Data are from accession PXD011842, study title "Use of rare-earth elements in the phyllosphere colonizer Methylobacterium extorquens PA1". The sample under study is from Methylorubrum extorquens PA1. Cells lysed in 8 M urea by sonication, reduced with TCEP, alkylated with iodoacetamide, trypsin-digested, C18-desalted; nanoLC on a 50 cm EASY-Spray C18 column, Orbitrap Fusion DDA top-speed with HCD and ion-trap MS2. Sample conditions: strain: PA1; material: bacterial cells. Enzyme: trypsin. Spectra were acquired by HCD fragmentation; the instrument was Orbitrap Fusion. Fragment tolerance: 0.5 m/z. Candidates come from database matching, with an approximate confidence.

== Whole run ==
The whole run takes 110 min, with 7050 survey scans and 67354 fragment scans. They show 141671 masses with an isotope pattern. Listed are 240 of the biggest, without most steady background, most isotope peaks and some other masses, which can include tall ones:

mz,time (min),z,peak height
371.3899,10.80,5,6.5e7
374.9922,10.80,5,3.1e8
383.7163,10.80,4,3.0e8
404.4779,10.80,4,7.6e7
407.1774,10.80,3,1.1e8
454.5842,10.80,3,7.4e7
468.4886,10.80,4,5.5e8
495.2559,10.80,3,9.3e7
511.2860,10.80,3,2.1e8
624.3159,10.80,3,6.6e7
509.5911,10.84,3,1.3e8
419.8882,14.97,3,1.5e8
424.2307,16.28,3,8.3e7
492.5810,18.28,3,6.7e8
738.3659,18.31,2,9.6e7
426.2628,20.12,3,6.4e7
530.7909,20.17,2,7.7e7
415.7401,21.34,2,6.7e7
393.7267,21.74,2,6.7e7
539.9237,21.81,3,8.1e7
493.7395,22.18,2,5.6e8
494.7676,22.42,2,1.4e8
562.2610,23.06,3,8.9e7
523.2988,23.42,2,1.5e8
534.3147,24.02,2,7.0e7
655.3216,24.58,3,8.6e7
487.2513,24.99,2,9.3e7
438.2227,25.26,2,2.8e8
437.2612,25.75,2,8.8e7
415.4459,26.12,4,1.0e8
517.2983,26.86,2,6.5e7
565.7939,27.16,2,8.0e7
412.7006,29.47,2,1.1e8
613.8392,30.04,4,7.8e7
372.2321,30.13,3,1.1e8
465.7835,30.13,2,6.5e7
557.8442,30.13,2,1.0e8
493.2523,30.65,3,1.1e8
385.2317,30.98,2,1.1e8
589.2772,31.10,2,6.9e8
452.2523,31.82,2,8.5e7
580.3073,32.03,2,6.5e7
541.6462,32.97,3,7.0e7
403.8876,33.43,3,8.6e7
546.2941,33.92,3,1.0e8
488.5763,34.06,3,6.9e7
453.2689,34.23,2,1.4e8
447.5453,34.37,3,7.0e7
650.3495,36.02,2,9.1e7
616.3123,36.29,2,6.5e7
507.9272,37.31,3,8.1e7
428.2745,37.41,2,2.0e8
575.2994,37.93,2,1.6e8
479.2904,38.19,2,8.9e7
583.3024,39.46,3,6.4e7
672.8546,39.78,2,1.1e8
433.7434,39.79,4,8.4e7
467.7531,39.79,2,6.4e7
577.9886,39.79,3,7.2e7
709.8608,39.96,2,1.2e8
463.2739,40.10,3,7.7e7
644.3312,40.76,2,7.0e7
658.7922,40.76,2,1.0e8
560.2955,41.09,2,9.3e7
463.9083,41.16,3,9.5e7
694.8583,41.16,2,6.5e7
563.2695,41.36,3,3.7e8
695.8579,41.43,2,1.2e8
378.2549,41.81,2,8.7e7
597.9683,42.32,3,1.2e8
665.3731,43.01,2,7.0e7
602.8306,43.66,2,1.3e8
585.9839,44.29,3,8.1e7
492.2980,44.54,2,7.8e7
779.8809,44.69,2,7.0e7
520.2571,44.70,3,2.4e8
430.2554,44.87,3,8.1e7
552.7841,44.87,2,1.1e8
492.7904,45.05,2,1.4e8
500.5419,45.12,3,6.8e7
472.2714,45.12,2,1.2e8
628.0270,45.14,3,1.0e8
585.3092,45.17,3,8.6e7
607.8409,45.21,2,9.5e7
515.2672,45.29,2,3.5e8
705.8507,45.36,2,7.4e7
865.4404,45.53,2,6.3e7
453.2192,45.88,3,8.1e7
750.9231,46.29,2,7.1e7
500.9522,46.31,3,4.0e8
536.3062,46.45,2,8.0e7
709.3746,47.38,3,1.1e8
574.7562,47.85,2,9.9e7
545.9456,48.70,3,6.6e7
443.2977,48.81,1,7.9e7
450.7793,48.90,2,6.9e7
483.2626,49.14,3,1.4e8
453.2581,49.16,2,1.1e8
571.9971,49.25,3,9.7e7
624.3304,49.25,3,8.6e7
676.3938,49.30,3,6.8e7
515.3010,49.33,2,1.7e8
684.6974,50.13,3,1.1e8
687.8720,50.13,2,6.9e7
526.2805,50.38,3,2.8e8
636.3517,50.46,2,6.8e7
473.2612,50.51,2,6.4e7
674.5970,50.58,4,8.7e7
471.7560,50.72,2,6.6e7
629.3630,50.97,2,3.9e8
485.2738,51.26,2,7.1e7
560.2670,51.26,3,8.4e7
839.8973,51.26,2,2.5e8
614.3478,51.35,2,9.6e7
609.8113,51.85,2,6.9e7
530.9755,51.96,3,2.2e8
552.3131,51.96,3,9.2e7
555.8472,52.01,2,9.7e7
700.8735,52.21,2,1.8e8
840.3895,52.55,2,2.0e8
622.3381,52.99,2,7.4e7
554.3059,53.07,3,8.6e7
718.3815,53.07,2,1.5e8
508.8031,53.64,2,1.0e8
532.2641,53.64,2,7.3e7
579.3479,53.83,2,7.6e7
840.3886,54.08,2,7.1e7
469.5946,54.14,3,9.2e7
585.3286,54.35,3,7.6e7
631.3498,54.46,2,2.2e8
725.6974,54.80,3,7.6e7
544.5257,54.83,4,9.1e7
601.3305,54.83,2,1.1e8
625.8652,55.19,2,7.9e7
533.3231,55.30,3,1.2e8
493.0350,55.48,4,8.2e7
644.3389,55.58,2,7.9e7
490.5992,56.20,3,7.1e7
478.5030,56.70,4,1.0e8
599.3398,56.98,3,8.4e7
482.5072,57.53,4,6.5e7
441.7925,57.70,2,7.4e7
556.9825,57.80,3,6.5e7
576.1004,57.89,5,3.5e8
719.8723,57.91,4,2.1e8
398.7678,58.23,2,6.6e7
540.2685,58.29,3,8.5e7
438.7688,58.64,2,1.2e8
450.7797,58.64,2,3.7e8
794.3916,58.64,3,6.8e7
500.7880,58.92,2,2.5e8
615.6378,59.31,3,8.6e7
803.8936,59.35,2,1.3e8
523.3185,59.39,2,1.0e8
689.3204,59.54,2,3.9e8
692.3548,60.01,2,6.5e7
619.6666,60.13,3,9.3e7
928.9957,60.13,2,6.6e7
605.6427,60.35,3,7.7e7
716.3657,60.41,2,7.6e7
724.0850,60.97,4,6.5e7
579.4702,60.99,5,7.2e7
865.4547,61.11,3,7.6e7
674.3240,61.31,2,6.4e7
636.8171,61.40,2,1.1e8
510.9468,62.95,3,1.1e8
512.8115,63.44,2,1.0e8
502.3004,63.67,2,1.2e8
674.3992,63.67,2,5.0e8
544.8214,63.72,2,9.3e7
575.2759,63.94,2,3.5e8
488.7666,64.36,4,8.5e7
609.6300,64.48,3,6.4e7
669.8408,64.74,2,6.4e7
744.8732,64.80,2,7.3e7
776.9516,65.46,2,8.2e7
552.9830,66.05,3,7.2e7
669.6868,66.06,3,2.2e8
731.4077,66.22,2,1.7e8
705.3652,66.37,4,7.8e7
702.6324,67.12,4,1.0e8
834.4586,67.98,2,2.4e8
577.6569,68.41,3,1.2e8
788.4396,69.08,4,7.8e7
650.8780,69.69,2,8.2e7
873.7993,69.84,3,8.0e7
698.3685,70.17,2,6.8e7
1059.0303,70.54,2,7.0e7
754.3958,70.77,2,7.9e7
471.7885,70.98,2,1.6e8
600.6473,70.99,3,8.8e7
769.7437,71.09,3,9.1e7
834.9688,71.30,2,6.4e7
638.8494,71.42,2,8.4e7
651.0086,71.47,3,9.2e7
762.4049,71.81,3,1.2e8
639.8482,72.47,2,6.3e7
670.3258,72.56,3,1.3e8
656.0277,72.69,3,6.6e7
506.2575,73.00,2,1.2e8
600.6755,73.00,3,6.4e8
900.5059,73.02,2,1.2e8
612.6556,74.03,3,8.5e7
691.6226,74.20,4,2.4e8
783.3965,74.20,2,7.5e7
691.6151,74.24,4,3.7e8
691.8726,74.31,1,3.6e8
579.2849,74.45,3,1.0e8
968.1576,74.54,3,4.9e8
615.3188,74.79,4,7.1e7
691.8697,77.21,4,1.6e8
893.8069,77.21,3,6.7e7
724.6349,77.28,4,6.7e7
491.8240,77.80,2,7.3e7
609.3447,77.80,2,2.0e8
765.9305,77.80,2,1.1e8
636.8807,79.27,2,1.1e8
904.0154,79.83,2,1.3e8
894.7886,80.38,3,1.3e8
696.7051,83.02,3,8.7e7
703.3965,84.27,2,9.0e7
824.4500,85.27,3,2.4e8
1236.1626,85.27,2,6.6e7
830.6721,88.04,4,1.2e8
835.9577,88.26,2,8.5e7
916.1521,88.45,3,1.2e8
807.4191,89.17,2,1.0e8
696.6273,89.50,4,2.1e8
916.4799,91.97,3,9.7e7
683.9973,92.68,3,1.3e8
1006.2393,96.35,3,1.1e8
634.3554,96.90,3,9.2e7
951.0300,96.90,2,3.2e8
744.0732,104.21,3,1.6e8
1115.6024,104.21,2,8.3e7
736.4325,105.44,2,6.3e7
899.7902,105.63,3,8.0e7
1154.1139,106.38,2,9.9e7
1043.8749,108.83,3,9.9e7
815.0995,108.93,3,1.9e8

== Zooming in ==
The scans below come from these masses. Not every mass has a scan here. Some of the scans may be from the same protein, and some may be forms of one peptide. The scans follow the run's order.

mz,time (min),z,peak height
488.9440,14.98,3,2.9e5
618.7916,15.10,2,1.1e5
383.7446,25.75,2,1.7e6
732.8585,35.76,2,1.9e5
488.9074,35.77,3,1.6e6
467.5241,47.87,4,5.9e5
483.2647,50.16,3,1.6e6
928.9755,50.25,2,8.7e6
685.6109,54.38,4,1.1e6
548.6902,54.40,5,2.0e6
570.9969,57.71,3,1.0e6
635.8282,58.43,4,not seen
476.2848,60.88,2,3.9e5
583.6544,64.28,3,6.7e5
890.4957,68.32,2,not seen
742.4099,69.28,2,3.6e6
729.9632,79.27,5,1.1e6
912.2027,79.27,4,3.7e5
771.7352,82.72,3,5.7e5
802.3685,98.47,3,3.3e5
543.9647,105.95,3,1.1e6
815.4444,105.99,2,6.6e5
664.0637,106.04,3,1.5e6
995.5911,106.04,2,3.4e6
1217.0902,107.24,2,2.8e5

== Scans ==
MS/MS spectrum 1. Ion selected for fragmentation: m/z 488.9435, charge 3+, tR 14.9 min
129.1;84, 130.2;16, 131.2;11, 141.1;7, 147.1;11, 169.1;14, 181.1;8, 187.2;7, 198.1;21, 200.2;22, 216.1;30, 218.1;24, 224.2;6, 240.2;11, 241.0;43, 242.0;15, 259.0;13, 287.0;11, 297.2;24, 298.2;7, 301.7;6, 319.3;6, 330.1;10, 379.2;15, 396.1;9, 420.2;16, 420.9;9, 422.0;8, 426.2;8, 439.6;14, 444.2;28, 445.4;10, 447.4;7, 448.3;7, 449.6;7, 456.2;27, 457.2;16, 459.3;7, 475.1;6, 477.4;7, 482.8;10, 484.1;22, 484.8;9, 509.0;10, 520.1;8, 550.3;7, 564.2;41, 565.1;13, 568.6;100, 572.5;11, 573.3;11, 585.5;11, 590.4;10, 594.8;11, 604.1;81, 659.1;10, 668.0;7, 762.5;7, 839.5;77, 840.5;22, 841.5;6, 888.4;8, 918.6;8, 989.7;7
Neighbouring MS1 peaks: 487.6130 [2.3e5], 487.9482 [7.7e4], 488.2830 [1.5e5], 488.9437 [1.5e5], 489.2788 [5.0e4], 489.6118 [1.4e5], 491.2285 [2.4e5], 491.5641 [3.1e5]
Interpretation: [Carbamyl]-SQAPAKPAVKPEAK
Probability: 0.90
Interpreted peaks: 129.1 is y1-H2O; 147.1 is y1; 200.2 is y2-H2O; 218.1 is y2; 241.0 is b2-H2O; 259.0 is b2; 330.1 is b3; 420.2 is y8++; 426.2 is y4-H2O; 444.2 is y4; 445.4 is y4 M+1; 447.4 is b9++; 520.1 is y10++; 568.6 is y11++; 572.5 is y5; 604.1 is y12++; 668.0 is y13++; 839.5 is y8; 840.5 is y8 M+1

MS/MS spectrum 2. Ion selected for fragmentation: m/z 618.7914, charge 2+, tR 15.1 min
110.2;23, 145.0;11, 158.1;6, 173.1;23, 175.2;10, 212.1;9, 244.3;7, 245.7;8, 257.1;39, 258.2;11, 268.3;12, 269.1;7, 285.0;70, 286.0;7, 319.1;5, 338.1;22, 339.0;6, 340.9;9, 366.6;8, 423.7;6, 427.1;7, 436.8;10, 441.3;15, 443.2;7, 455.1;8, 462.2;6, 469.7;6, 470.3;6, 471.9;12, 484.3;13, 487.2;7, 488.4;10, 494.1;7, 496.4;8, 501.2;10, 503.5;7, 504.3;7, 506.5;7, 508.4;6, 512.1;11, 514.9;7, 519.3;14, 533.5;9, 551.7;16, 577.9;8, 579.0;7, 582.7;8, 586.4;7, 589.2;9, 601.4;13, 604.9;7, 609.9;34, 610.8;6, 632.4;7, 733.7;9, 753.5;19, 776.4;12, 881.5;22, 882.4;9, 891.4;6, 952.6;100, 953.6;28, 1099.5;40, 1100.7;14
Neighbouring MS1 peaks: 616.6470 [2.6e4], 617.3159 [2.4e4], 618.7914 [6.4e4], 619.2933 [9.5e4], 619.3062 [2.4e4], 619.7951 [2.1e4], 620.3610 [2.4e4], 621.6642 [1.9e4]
Interpretation: HFAQQEASYR
Probability: 0.99
Interpreted peaks: 158.1 is y1-NH3; 175.2 is y1; 257.1 is a2; 285.0 is b2; 338.1 is y2 or b3-H2O; 441.3 is y7++ or b8-H2O++; 484.3 is b4; 496.4 is y4; 609.9 is precursor-H2O++; 753.5 is y6; 881.5 is y7; 952.6 is y8; 953.6 is y8 M+1; 1099.5 is y9; 1100.7 is y9 M+1

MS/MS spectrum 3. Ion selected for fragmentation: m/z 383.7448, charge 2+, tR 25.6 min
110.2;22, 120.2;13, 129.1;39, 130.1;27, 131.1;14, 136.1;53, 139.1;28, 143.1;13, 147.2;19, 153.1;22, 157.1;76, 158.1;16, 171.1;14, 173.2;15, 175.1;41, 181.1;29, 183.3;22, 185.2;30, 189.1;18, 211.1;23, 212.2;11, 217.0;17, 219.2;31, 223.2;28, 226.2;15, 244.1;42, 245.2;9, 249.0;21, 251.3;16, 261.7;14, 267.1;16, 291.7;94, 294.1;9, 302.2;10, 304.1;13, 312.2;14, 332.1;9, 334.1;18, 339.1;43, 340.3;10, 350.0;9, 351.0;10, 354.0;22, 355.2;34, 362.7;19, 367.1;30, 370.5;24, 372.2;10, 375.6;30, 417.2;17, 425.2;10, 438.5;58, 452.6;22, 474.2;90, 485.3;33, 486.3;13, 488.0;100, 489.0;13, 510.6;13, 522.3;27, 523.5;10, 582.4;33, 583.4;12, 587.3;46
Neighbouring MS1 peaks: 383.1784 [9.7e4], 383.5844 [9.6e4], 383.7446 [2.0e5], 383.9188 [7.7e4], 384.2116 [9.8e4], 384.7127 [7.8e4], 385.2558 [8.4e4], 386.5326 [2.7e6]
Interpretation: LAPLQPK
Probability: 0.80
Interpreted peaks: 129.1 is y1-H2O; 147.2 is y1; 157.1 is a2; 185.2 is b2; 226.2 is y2-H2O; 244.1 is y2; 291.7 is y5++; 372.2 is y3; 375.6 is precursor-NH3++; 485.3 is y4; 486.3 is y4 M+1; 582.4 is y5; 583.4 is y5 M+1

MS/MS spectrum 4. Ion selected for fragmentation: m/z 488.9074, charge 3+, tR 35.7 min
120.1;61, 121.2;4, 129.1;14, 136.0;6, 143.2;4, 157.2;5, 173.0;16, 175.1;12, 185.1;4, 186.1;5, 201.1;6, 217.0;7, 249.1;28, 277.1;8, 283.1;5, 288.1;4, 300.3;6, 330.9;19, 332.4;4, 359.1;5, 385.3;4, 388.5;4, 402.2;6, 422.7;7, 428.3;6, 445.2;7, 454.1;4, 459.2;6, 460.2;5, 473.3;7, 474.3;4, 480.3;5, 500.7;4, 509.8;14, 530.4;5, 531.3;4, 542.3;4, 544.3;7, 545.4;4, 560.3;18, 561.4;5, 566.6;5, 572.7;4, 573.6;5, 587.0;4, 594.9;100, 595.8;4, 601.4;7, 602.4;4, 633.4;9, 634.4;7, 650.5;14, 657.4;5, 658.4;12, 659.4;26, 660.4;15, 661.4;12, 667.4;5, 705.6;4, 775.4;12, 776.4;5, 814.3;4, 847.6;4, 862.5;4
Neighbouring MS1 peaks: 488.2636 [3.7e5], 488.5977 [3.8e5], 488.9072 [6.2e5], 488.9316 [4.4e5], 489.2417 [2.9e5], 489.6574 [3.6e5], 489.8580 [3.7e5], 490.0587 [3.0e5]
Interpretation: FEGLENDVETRR
Probability: 0.99
Interpreted peaks: 120.1 is imm. F; 175.1 is y1; 249.1 is a2; 277.1 is b2; 330.9 is y5++; 445.2 is y7++; 509.8 is y8++; 544.3 is y4-NH3; 594.9 is y10++; 650.5 is y11-H2O++; 659.4 is y11++; 660.4 is y5; 775.4 is y6; 776.4 is y6 M+1

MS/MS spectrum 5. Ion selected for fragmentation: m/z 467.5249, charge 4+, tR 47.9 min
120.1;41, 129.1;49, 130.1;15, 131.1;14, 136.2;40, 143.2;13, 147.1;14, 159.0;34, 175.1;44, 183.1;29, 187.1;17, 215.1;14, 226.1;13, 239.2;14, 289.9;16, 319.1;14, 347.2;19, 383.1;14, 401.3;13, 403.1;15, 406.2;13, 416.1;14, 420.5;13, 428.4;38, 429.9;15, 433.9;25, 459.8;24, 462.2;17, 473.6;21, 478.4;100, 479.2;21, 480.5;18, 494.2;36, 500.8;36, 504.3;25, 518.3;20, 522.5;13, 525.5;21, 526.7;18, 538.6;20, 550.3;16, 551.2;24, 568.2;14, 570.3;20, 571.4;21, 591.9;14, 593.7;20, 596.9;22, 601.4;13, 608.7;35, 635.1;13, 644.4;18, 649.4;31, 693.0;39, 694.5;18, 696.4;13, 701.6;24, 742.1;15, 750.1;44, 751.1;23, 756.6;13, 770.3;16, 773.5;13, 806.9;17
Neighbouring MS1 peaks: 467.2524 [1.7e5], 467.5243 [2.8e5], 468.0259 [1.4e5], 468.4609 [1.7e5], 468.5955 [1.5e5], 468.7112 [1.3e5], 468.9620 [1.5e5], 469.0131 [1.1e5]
Interpretation: ASPLNSDVKPITISIRR
Probability: 0.95
Interpreted peaks: 159.0 is b2; 175.1 is y1; 478.4 is y8++; 570.3 is b6; 591.9 is y10++; 644.4 is y5; 649.4 is y11++; 693.0 is y12++; 750.1 is y13++

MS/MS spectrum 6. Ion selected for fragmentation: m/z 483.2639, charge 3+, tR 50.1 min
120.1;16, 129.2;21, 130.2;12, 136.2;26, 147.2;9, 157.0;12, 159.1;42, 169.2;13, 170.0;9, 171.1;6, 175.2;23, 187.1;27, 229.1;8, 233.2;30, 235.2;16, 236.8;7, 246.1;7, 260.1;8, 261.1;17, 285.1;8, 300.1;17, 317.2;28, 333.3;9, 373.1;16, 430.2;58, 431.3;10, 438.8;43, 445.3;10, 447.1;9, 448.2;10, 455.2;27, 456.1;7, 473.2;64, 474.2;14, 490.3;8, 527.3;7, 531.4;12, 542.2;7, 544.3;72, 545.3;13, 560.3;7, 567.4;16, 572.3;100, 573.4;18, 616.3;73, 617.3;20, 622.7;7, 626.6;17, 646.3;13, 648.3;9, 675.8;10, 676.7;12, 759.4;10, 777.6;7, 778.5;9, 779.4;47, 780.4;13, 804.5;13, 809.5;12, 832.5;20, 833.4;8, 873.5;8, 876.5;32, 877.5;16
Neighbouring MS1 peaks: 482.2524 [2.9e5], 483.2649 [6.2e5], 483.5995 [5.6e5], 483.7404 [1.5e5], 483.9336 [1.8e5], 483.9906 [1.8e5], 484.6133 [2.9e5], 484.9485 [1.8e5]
Interpretation: RTGASVPYWLAAR
Probability: 0.99
Interpreted peaks: 129.2 is a1; 136.2 is imm. Y; 159.1 is imm. W; 175.2 is y1; 229.1 is y2-NH3; 246.1 is y2; 300.1 is y3-NH3; 317.2 is y3; 430.2 is y4; 431.3 is y4 M+1; 438.8 is y7++; 455.2 is b5-H2O; 473.2 is b5; 474.2 is b5 M+1; 567.4 is y10++; 572.3 is b6; 573.4 is b6 M+1; 616.3 is y5; 617.3 is y5 M+1; 646.3 is y12++; 779.4 is y6; 780.4 is y6 M+1; 832.5 is b8; 833.4 is b8 M+1; 876.5 is y7; 877.5 is y7 M+1

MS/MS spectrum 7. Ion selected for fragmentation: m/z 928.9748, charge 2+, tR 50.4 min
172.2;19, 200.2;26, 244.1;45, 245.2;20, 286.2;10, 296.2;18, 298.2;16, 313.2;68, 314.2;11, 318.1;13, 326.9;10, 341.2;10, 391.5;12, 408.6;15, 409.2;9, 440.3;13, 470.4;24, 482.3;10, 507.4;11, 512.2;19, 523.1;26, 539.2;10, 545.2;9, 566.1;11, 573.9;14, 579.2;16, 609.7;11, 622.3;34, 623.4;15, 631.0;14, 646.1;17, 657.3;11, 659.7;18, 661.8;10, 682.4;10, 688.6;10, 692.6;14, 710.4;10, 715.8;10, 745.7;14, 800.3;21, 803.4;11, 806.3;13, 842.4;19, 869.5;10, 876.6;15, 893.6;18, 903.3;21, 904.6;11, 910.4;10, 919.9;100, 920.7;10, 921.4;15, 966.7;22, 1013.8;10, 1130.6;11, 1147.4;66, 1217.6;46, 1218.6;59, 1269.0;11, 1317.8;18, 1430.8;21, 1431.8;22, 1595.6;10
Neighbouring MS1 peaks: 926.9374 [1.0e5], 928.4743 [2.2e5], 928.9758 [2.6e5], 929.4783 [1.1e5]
Interpretation: no confident match

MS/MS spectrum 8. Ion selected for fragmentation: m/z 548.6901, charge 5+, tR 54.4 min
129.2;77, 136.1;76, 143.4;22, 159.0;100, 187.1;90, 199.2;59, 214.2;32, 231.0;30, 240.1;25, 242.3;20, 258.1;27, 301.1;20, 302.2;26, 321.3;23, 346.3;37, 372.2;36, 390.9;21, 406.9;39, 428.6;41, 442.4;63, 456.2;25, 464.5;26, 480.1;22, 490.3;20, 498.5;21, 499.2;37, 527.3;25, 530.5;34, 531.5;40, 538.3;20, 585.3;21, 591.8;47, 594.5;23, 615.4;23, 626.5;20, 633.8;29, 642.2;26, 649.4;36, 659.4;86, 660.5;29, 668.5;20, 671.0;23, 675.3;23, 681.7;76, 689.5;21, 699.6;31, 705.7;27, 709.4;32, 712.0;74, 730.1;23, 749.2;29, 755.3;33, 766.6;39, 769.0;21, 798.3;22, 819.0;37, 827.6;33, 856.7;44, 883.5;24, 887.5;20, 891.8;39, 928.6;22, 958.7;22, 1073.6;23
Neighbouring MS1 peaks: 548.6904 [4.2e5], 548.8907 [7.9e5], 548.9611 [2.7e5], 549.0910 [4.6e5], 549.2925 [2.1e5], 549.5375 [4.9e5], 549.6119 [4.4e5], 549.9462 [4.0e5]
Interpretation: VSVSAYPEKHPEAASLDADIEALKAK
Probability: 0.90
Interpreted peaks: 129.2 is y1-H2O; 136.1 is imm. Y; 159.0 is a2; 187.1 is b2; 258.1 is a3; 346.3 is y3; 480.1 is y9++; 530.5 is y5; 659.4 is y6; 660.5 is y6 M+1; 689.5 is b13-H2O++; 712.0 is y20+++; 819.0 is y23+++; 887.5 is y8; 891.8 is b17++; 958.7 is y9; 1073.6 is y10

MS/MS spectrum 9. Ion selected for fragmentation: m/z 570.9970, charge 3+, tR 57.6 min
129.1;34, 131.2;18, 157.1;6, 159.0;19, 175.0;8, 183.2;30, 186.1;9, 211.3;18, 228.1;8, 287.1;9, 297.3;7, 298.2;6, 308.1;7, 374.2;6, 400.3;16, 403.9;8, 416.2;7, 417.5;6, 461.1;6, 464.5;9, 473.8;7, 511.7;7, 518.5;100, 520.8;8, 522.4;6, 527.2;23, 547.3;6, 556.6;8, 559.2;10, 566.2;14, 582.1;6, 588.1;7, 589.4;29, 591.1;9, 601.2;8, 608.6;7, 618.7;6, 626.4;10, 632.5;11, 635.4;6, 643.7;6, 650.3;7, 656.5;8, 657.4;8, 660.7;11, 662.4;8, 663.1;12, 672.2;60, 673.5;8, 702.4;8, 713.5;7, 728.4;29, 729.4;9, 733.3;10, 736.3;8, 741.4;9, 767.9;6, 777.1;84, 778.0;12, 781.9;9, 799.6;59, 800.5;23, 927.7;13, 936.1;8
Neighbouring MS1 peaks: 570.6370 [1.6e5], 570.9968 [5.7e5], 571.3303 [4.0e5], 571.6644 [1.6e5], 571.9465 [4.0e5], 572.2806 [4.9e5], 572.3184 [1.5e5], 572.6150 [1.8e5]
Relative to scan 5, the neutral mass is about 156.10 Da lighter. Recurring here: that scan's b2 and y1. Shifted by that mass, divided by the ion's charge: scan 5's y8++ to 400.3 (y7++ here), y13++ to 672.2 (y12++ here).
Interpretation: ASPLNSDVKPITISIR
Probability: 0.99
Interpreted peaks: 131.2 is a2; 157.1 is y1-H2O; 159.0 is b2; 175.0 is y1; 228.1 is a3; 400.3 is y7++; 464.5 is y8++; 518.5 is y14+++; 589.4 is y5; 663.1 is y12-H2O++; 672.2 is y12++; 702.4 is y6; 728.4 is y13++; 777.1 is y14++; 799.6 is y7; 800.5 is y7 M+1; 927.7 is y8

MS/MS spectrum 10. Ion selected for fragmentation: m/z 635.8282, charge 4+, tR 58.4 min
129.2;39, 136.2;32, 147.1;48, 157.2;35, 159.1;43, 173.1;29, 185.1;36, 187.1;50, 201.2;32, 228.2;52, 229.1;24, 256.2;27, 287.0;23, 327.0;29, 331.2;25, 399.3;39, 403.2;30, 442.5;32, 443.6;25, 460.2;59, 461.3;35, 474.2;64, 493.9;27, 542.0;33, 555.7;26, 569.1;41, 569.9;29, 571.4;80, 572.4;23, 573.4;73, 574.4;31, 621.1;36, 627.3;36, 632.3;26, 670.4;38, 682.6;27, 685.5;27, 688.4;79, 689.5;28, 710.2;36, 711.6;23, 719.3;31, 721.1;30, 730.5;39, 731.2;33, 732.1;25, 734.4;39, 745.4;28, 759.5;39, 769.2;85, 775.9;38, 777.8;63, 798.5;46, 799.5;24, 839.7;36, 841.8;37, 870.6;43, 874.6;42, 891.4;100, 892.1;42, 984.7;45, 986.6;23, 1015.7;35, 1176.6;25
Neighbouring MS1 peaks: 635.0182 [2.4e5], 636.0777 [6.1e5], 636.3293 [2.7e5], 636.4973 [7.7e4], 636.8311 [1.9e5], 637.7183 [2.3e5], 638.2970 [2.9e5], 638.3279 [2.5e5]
Against scan 8, the neutral mass is about 199.13 Da lighter. Recurring here: scan 8's b2 and b17++. Moved by the same mass: scan 8's y3 to 147.1 (y1 here), y5 to 331.2 (y3 here), y6 to 460.2 (y4 here), y8 to 688.4 (y6 here), y9 to 759.5 (y7 here).
Interpretation: VSVSAYPEKHPEAASLDADIEALK
Probability: 0.99
Interpreted peaks: 129.2 is y1-H2O; 136.2 is imm. Y; 147.1 is y1; 159.1 is a2; 187.1 is b2; 331.2 is y3; 442.5 is b12+++; 460.2 is y4; 573.4 is y5; 574.4 is y5 M+1; 688.4 is y6; 689.5 is y6 M+1; 759.5 is y7; 777.8 is b15++; 874.6 is y8; 891.4 is b17++; 984.7 is b19++

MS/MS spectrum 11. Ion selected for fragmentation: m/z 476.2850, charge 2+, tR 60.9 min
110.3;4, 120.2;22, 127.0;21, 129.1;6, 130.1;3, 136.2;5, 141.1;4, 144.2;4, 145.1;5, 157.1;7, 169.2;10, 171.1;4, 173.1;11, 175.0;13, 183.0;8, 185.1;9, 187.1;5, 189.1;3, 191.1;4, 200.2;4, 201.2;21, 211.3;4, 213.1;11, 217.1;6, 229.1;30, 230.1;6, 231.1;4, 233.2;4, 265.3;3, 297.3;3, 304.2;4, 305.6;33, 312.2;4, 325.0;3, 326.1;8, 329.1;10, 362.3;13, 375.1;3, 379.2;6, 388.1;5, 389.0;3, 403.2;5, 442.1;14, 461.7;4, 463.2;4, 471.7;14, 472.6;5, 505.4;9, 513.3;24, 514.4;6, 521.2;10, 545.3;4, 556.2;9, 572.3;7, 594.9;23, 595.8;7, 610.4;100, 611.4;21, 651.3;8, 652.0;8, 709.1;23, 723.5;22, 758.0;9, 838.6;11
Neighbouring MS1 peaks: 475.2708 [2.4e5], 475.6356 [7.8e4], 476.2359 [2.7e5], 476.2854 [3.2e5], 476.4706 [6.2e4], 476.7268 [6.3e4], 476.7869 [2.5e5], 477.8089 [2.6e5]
Interpretation: IDLPAIGPR
Probability: 0.99
Interpreted peaks: 157.1 is y1-H2O; 175.0 is y1; 201.2 is a2; 229.1 is b2; 305.6 is y6++; 312.2 is y3-NH3; 329.1 is y3; 362.3 is y7++; 442.1 is y4; 513.3 is y5; 514.4 is y5 M+1; 610.4 is y6; 611.4 is y6 M+1; 723.5 is y7; 838.6 is y8

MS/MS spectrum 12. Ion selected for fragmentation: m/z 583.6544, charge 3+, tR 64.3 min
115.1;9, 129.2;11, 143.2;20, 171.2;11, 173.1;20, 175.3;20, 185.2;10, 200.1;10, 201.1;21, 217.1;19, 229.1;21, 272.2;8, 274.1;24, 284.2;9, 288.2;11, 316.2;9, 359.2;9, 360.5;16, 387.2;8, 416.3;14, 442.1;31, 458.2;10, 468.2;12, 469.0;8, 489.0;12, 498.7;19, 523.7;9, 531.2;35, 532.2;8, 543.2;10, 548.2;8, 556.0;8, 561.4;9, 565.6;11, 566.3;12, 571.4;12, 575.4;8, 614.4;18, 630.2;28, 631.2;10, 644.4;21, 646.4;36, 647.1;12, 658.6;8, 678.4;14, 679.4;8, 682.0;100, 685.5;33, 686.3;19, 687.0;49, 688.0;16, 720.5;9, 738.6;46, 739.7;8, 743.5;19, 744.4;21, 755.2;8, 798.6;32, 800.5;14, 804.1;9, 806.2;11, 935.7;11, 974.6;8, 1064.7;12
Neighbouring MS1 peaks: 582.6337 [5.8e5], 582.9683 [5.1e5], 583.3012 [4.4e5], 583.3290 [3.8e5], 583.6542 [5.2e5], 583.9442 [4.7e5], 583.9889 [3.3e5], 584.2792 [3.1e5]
Interpretation: AAMLAGAVEHLAATPGIR
Probability: 0.99
Interpreted peaks: 115.1 is a2; 143.2 is b2; 175.3 is y1; 272.2 is y5++; 274.1 is b3; 288.2 is y2; 387.2 is b4; 458.2 is b5; 614.4 is y6; 646.4 is y13++; 682.0 is y14++; 685.5 is y7 or b8; 738.6 is y15++; 798.6 is y8; 804.1 is y16++; 935.7 is y9; 1064.7 is y10 or b11

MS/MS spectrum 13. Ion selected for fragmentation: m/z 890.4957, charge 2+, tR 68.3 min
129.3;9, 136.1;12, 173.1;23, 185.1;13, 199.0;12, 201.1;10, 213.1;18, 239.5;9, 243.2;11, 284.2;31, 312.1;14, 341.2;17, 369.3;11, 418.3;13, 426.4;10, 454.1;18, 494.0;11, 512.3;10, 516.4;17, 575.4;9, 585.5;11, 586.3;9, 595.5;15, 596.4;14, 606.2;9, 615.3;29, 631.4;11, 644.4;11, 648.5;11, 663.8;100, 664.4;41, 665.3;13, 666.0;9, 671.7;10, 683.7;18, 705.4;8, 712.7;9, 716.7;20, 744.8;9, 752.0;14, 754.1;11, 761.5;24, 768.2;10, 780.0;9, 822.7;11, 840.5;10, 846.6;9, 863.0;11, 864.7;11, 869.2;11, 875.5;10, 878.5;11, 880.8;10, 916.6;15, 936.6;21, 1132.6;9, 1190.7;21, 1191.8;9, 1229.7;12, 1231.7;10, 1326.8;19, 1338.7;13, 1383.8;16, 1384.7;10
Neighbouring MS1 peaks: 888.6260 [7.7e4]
Interpretation: LVALGPPSETVTPETLR
Probability: 0.99
Interpreted peaks: 185.1 is a2; 213.1 is b2; 284.2 is b3; 369.3 is a4; 426.4 is a5; 454.1 is b5; 615.3 is y5; 648.5 is b7; 663.8 is y12++; 846.6 is b9-H2O; 864.7 is b9; 916.6 is y8; 1132.6 is y10; 1229.7 is y11; 1326.8 is y12; 1383.8 is y13; 1384.7 is y13 M+1

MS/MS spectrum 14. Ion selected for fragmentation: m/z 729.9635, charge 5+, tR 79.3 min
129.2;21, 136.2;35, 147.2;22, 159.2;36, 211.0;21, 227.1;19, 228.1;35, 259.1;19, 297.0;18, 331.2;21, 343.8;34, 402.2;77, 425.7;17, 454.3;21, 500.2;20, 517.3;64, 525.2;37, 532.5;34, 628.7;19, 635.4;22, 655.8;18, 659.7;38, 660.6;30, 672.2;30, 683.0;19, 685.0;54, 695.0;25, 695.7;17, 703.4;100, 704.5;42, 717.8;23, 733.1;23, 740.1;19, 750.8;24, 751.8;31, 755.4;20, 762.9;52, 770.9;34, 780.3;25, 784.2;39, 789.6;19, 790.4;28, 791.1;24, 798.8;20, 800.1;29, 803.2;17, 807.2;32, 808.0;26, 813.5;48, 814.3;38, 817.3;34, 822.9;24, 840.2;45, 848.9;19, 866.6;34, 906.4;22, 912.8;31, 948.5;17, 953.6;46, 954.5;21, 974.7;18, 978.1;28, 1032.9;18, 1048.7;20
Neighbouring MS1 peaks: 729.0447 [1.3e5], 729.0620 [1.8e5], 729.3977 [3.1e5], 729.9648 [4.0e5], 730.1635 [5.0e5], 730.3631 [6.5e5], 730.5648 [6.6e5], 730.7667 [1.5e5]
Interpretation: ETSLKPAAHLTC[Carbamidomethyl]VDATKEEIDGVVQSYWDAGVR
Probability: 0.99
Interpreted peaks: 136.2 is imm. Y; 159.2 is imm. W; 331.2 is y3; 402.2 is y4; 517.3 is y5; 525.2 is b10++; 685.0 is y18+++; 695.0 is b19+++; 703.4 is y6; 704.5 is y6 M+1; 770.9 is b21+++; 848.9 is b16++; 866.6 is y7; 912.8 is b17++; 953.6 is y8; 954.5 is y8 M+1; 1048.7 is b10

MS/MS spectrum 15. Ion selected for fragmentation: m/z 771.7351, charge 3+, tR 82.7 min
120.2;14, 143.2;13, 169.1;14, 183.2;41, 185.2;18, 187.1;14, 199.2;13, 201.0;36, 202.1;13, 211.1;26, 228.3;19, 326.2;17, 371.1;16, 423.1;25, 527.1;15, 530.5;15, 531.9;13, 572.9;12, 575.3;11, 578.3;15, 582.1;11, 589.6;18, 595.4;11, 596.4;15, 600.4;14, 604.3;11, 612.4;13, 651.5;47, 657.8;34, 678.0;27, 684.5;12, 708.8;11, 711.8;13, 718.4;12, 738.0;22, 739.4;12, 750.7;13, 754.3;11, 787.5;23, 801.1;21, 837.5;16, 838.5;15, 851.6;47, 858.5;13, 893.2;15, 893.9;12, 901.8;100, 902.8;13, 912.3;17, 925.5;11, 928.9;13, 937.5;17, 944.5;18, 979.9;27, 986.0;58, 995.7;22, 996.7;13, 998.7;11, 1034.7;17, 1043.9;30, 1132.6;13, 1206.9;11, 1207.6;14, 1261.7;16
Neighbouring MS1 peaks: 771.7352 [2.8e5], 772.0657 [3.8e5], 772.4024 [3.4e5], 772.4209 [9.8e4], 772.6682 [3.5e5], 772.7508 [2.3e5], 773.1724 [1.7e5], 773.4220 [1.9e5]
Interpretation: EVDPATGAVLVEHSASARPIFF
Probability: 0.90
Interpreted peaks: 120.2 is imm. F; 201.0 is a2; 211.1 is b2-H2O; 423.1 is b4-H2O; 527.1 is b11++; 657.8 is y19+++; 739.4 is b15++; 750.7 is y6; 837.5 is y7; 901.8 is y17++; 925.5 is a10; 937.5 is y18++; 944.5 is b19++; 986.0 is y19++; 995.7 is y9; 996.7 is y9 M+1; 1132.6 is y10; 1261.7 is y11

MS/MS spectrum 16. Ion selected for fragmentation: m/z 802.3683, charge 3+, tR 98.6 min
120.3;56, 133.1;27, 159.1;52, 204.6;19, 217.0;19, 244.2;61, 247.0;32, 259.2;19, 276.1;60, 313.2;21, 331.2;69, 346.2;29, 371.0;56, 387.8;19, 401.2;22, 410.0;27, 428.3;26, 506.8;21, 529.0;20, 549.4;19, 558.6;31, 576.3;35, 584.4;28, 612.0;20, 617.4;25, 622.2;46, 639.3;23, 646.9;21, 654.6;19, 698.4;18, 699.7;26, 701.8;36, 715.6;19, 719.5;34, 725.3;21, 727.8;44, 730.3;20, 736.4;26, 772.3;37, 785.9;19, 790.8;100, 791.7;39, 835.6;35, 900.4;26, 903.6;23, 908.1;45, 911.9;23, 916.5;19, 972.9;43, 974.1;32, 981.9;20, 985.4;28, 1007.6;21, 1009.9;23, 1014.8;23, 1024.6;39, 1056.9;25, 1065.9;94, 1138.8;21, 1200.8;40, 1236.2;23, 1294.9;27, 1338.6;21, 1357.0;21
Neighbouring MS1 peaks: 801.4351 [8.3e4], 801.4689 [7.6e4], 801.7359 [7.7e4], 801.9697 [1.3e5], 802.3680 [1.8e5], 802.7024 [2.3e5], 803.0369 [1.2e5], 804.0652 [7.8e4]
Interpretation: DC[Carbamidomethyl]WENYRDESFIAQFLSPK
Probability: 0.99
Interpreted peaks: 120.3 is imm. F; 159.1 is imm. W; 244.2 is y2; 276.1 is b2; 313.2 is y3-H2O; 331.2 is y3; 719.5 is y6; 903.6 is y8; 908.1 is y15++ or b14++; 981.9 is b15++; 1024.6 is b7; 1065.9 is y17++; 1338.6 is b10-NH3

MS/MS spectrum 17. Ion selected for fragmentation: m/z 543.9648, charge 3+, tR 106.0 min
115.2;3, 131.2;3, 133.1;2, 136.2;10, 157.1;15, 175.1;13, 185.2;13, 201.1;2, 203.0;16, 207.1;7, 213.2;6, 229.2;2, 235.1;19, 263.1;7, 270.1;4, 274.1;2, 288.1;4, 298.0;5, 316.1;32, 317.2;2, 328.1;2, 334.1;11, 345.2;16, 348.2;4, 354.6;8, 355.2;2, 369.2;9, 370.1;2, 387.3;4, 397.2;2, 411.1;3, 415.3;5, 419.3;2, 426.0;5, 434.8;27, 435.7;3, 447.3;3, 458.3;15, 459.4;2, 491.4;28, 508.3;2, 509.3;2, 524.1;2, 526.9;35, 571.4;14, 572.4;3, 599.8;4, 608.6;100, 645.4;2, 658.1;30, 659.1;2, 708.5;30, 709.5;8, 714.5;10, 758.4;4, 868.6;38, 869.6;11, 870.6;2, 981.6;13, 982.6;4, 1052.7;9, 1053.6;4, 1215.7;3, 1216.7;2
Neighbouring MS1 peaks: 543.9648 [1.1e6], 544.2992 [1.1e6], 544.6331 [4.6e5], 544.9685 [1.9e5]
Interpretation: SDLVYAIC[Carbamidomethyl]HLLGLR
Probability: 0.99
Interpreted peaks: 136.2 is imm. Y; 157.1 is y1-H2O; 175.1 is y1 or a2; 185.2 is b2-H2O; 203.0 is b2; 270.1 is y2-H2O; 316.1 is b3; 345.2 is y3; 387.3 is a4; 415.3 is b4; 434.8 is y7++; 458.3 is y4; 459.4 is y4 M+1; 491.4 is y8++; 526.9 is y9++; 571.4 is y5; 572.4 is y5 M+1; 608.6 is y10++; 658.1 is y11++; 708.5 is y6; 709.5 is y6 M+1; 714.5 is y12++; 868.6 is y7; 869.6 is y7 M+1; 981.6 is y8; 982.6 is y8 M+1; 1052.7 is y9; 1053.6 is y9 M+1; 1215.7 is y10; 1216.7 is y10 M+1

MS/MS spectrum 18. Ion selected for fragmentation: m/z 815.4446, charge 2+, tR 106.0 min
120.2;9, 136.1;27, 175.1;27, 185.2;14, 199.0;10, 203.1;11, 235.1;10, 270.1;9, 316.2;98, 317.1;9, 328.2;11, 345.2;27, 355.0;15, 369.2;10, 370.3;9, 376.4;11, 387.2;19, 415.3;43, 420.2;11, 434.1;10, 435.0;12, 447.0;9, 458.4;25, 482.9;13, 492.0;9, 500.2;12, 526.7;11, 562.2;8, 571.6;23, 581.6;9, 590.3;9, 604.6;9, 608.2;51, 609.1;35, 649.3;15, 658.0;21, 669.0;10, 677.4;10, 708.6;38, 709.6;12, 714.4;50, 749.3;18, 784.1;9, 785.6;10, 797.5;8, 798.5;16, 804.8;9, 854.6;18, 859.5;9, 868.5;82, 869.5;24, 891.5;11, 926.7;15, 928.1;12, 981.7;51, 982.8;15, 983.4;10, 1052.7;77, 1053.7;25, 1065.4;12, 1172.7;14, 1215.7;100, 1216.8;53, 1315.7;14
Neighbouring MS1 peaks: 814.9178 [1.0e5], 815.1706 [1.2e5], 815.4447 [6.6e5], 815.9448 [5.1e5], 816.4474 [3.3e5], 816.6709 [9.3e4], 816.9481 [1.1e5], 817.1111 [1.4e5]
Same neutral mass as scan 17, in a different charge state and at about the same time. Recurring here: that scan's y7, y7++, y8, y9, y10, y10++, y11++ and y12++.
Interpretation: SDLVYAIC[Carbamidomethyl]HLLGLR
Probability: 0.99
Interpreted peaks: 136.1 is imm. Y; 175.1 is a2 or y1; 185.2 is b2-H2O; 203.1 is b2; 316.2 is b3; 345.2 is y3; 387.2 is a4; 415.3 is b4; 435.0 is y7++; 458.4 is y4; 608.2 is y10++; 649.3 is b6; 658.0 is y11++; 708.6 is y6; 709.6 is y6 M+1; 714.4 is y12++; 868.5 is y7; 869.5 is y7 M+1; 981.7 is y8; 982.8 is y8 M+1; 1052.7 is y9; 1053.7 is y9 M+1; 1172.7 is b10; 1215.7 is y10; 1216.8 is y10 M+1

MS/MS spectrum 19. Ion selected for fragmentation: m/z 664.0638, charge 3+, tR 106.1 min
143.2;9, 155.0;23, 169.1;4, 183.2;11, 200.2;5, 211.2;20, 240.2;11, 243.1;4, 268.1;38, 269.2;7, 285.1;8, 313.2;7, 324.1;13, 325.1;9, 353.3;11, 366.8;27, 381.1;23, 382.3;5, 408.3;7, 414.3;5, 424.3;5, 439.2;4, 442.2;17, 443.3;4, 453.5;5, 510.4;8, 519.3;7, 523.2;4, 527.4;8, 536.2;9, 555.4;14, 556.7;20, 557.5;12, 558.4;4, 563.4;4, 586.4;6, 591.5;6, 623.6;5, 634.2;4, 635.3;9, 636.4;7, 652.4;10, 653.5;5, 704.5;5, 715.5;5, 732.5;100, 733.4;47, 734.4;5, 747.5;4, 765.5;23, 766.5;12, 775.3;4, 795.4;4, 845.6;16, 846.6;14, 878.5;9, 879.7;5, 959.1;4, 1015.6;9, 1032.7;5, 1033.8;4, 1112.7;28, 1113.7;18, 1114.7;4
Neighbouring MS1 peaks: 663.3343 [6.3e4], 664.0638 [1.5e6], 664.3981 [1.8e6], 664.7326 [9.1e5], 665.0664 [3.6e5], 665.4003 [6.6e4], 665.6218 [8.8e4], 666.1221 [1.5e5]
Interpretation: AAGIEIPIIPGILPVQNFK
Probability: 0.99
Interpreted peaks: 143.2 is b2; 200.2 is b3; 313.2 is b4; 366.8 is y6++; 408.3 is y3; 424.3 is b5-H2O; 442.2 is b5; 443.3 is b5 M+1; 519.3 is y4-NH3; 527.4 is a6; 536.2 is y4; 555.4 is b6; 556.7 is y10++; 635.3 is y5; 652.4 is b7; 653.5 is b7 M+1; 715.5 is y6-NH3; 732.5 is y6; 733.4 is y6 M+1; 747.5 is b8-H2O; 765.5 is b8; 766.5 is b8 M+1; 775.3 is y14++; 845.6 is y7; 878.5 is b9; 879.7 is b9 M+1; 1015.6 is y9; 1032.7 is b11; 1033.8 is b11 M+1; 1112.7 is y10; 1113.7 is y10 M+1

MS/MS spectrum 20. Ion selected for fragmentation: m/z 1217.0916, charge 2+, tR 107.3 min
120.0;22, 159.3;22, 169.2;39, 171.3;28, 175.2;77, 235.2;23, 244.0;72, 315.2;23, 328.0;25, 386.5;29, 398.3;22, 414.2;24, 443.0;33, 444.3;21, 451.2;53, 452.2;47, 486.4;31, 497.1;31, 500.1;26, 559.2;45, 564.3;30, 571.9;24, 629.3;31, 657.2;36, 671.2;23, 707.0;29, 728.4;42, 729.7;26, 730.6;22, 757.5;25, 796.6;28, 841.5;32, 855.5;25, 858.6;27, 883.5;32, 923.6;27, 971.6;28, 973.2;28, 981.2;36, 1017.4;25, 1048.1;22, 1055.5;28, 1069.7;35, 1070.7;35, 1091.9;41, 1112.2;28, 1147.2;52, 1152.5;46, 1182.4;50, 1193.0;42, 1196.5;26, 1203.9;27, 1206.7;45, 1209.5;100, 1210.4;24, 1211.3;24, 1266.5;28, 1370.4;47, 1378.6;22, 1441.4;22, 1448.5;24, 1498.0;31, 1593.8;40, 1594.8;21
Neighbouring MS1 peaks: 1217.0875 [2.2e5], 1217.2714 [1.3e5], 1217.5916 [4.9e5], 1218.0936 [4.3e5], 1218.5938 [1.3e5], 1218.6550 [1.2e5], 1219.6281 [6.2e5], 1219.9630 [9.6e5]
Interpretation: VDAGADQAITQFFFDNEIYLR
Probability: 0.90
Interpreted peaks: 120.0 is imm. F; 175.2 is y1; 315.2 is a4; 386.5 is a5; 414.2 is b5; 451.2 is y3; 564.3 is y4; 657.2 is b7; 728.4 is b8; 841.5 is b9; 1069.7 is y8

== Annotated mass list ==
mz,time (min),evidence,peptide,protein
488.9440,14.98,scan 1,[Carbamyl]-SQAPAKPAVKPEAK,Methylenetetrahydrofolate reductase (B7KV73)
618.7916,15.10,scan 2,HFAQQEASYR,SpoVR family protein (A0A1S1P955)
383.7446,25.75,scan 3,LAPLQPK (uncertain),"Methylenetetrahydrofolate reductase (B7KV73), if the peptide is right"
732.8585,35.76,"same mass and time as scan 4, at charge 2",FEGLENDVETRR,Methylenetetrahydrofolate reductase (B7KV73)
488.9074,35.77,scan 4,FEGLENDVETRR,Methylenetetrahydrofolate reductase (B7KV73)
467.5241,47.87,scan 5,ASPLNSDVKPITISIRR,Biopolymer transport protein ExbD/TolR (A0A1S1P375)
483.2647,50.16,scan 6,RTGASVPYWLAAR,Methylenetetrahydrofolate reductase (B7KV73)
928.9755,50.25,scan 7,not assigned,-
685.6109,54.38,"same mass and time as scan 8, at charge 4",VSVSAYPEKHPEAASLDADIEALKAK,Methylenetetrahydrofolate reductase (B7KV73)
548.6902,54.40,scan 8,VSVSAYPEKHPEAASLDADIEALKAK,Methylenetetrahydrofolate reductase (B7KV73)
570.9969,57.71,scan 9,ASPLNSDVKPITISIR,Biopolymer transport protein ExbD/TolR (A0A1S1P375)
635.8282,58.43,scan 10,VSVSAYPEKHPEAASLDADIEALK,Methylenetetrahydrofolate reductase (B7KV73)
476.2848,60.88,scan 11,IDLPAIGPR,Phosphatidate cytidylyltransferase (A0A1S1P1C6)
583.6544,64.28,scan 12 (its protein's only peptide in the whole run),AAMLAGAVEHLAATPGIR,folK (rests on one peptide)
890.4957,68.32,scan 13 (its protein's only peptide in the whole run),LVALGPPSETVTPETLR,ABC transporter ATP-binding protein (A0AAX3WBU1) (rests on one peptide)
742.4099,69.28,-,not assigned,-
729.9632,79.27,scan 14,ETSLKPAAHLTC[Carbamidomethyl]VDATKEEIDGVVQSYWDAGVR,Methylenetetrahydrofolate reductase (B7KV73)
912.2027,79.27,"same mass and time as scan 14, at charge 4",ETSLKPAAHLTC[Carbamidomethyl]VDATKEEIDGVVQSYWDAGVR,Methylenetetrahydrofolate reductase (B7KV73)
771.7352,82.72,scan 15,EVDPATGAVLVEHSASARPIFF,SpoVR family protein (A0A1S1P955)
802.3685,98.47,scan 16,DC[Carbamidomethyl]WENYRDESFIAQFLSPK,SpoVR family protein (A0A1S1P955)
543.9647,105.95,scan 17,SDLVYAIC[Carbamidomethyl]HLLGLR,Methylenetetrahydrofolate reductase (B7KV73)
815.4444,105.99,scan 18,SDLVYAIC[Carbamidomethyl]HLLGLR,Methylenetetrahydrofolate reductase (B7KV73)
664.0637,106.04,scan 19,AAGIEIPIIPGILPVQNFK,a variant or close relative of Methylenetetrahydrofolate reductase (B7KV73)
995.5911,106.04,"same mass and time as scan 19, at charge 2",AAGIEIPIIPGILPVQNFK,a variant or close relative of Methylenetetrahydrofolate reductase (B7KV73)
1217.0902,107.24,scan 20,VDAGADQAITQFFFDNEIYLR,Methylenetetrahydrofolate reductase (B7KV73)

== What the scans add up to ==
- Scans 1, 4, 6, 8, 10, 14, 17, 18, 19 and 20: 9 peptides of Methylenetetrahydrofolate reductase (Mchl_1881, B7KV73, Methylorubrum extorquens) or of its close relatives. Scan 3 may belong here too.
- Scans 2, 15 and 16: 3 peptides of SpoVR family protein (BK022_07625, A0A1S1P955, Methylorubrum extorquens). These scans cover residues 83-92, 385-403 and 502-523 of its 523 residues.
- Scans 5 and 9: 2 peptides of Biopolymer transport protein ExbD/TolR (BK022_18250, A0A1S1P375, Methylorubrum extorquens). These scans cover residues 64-80 of its 149 residues.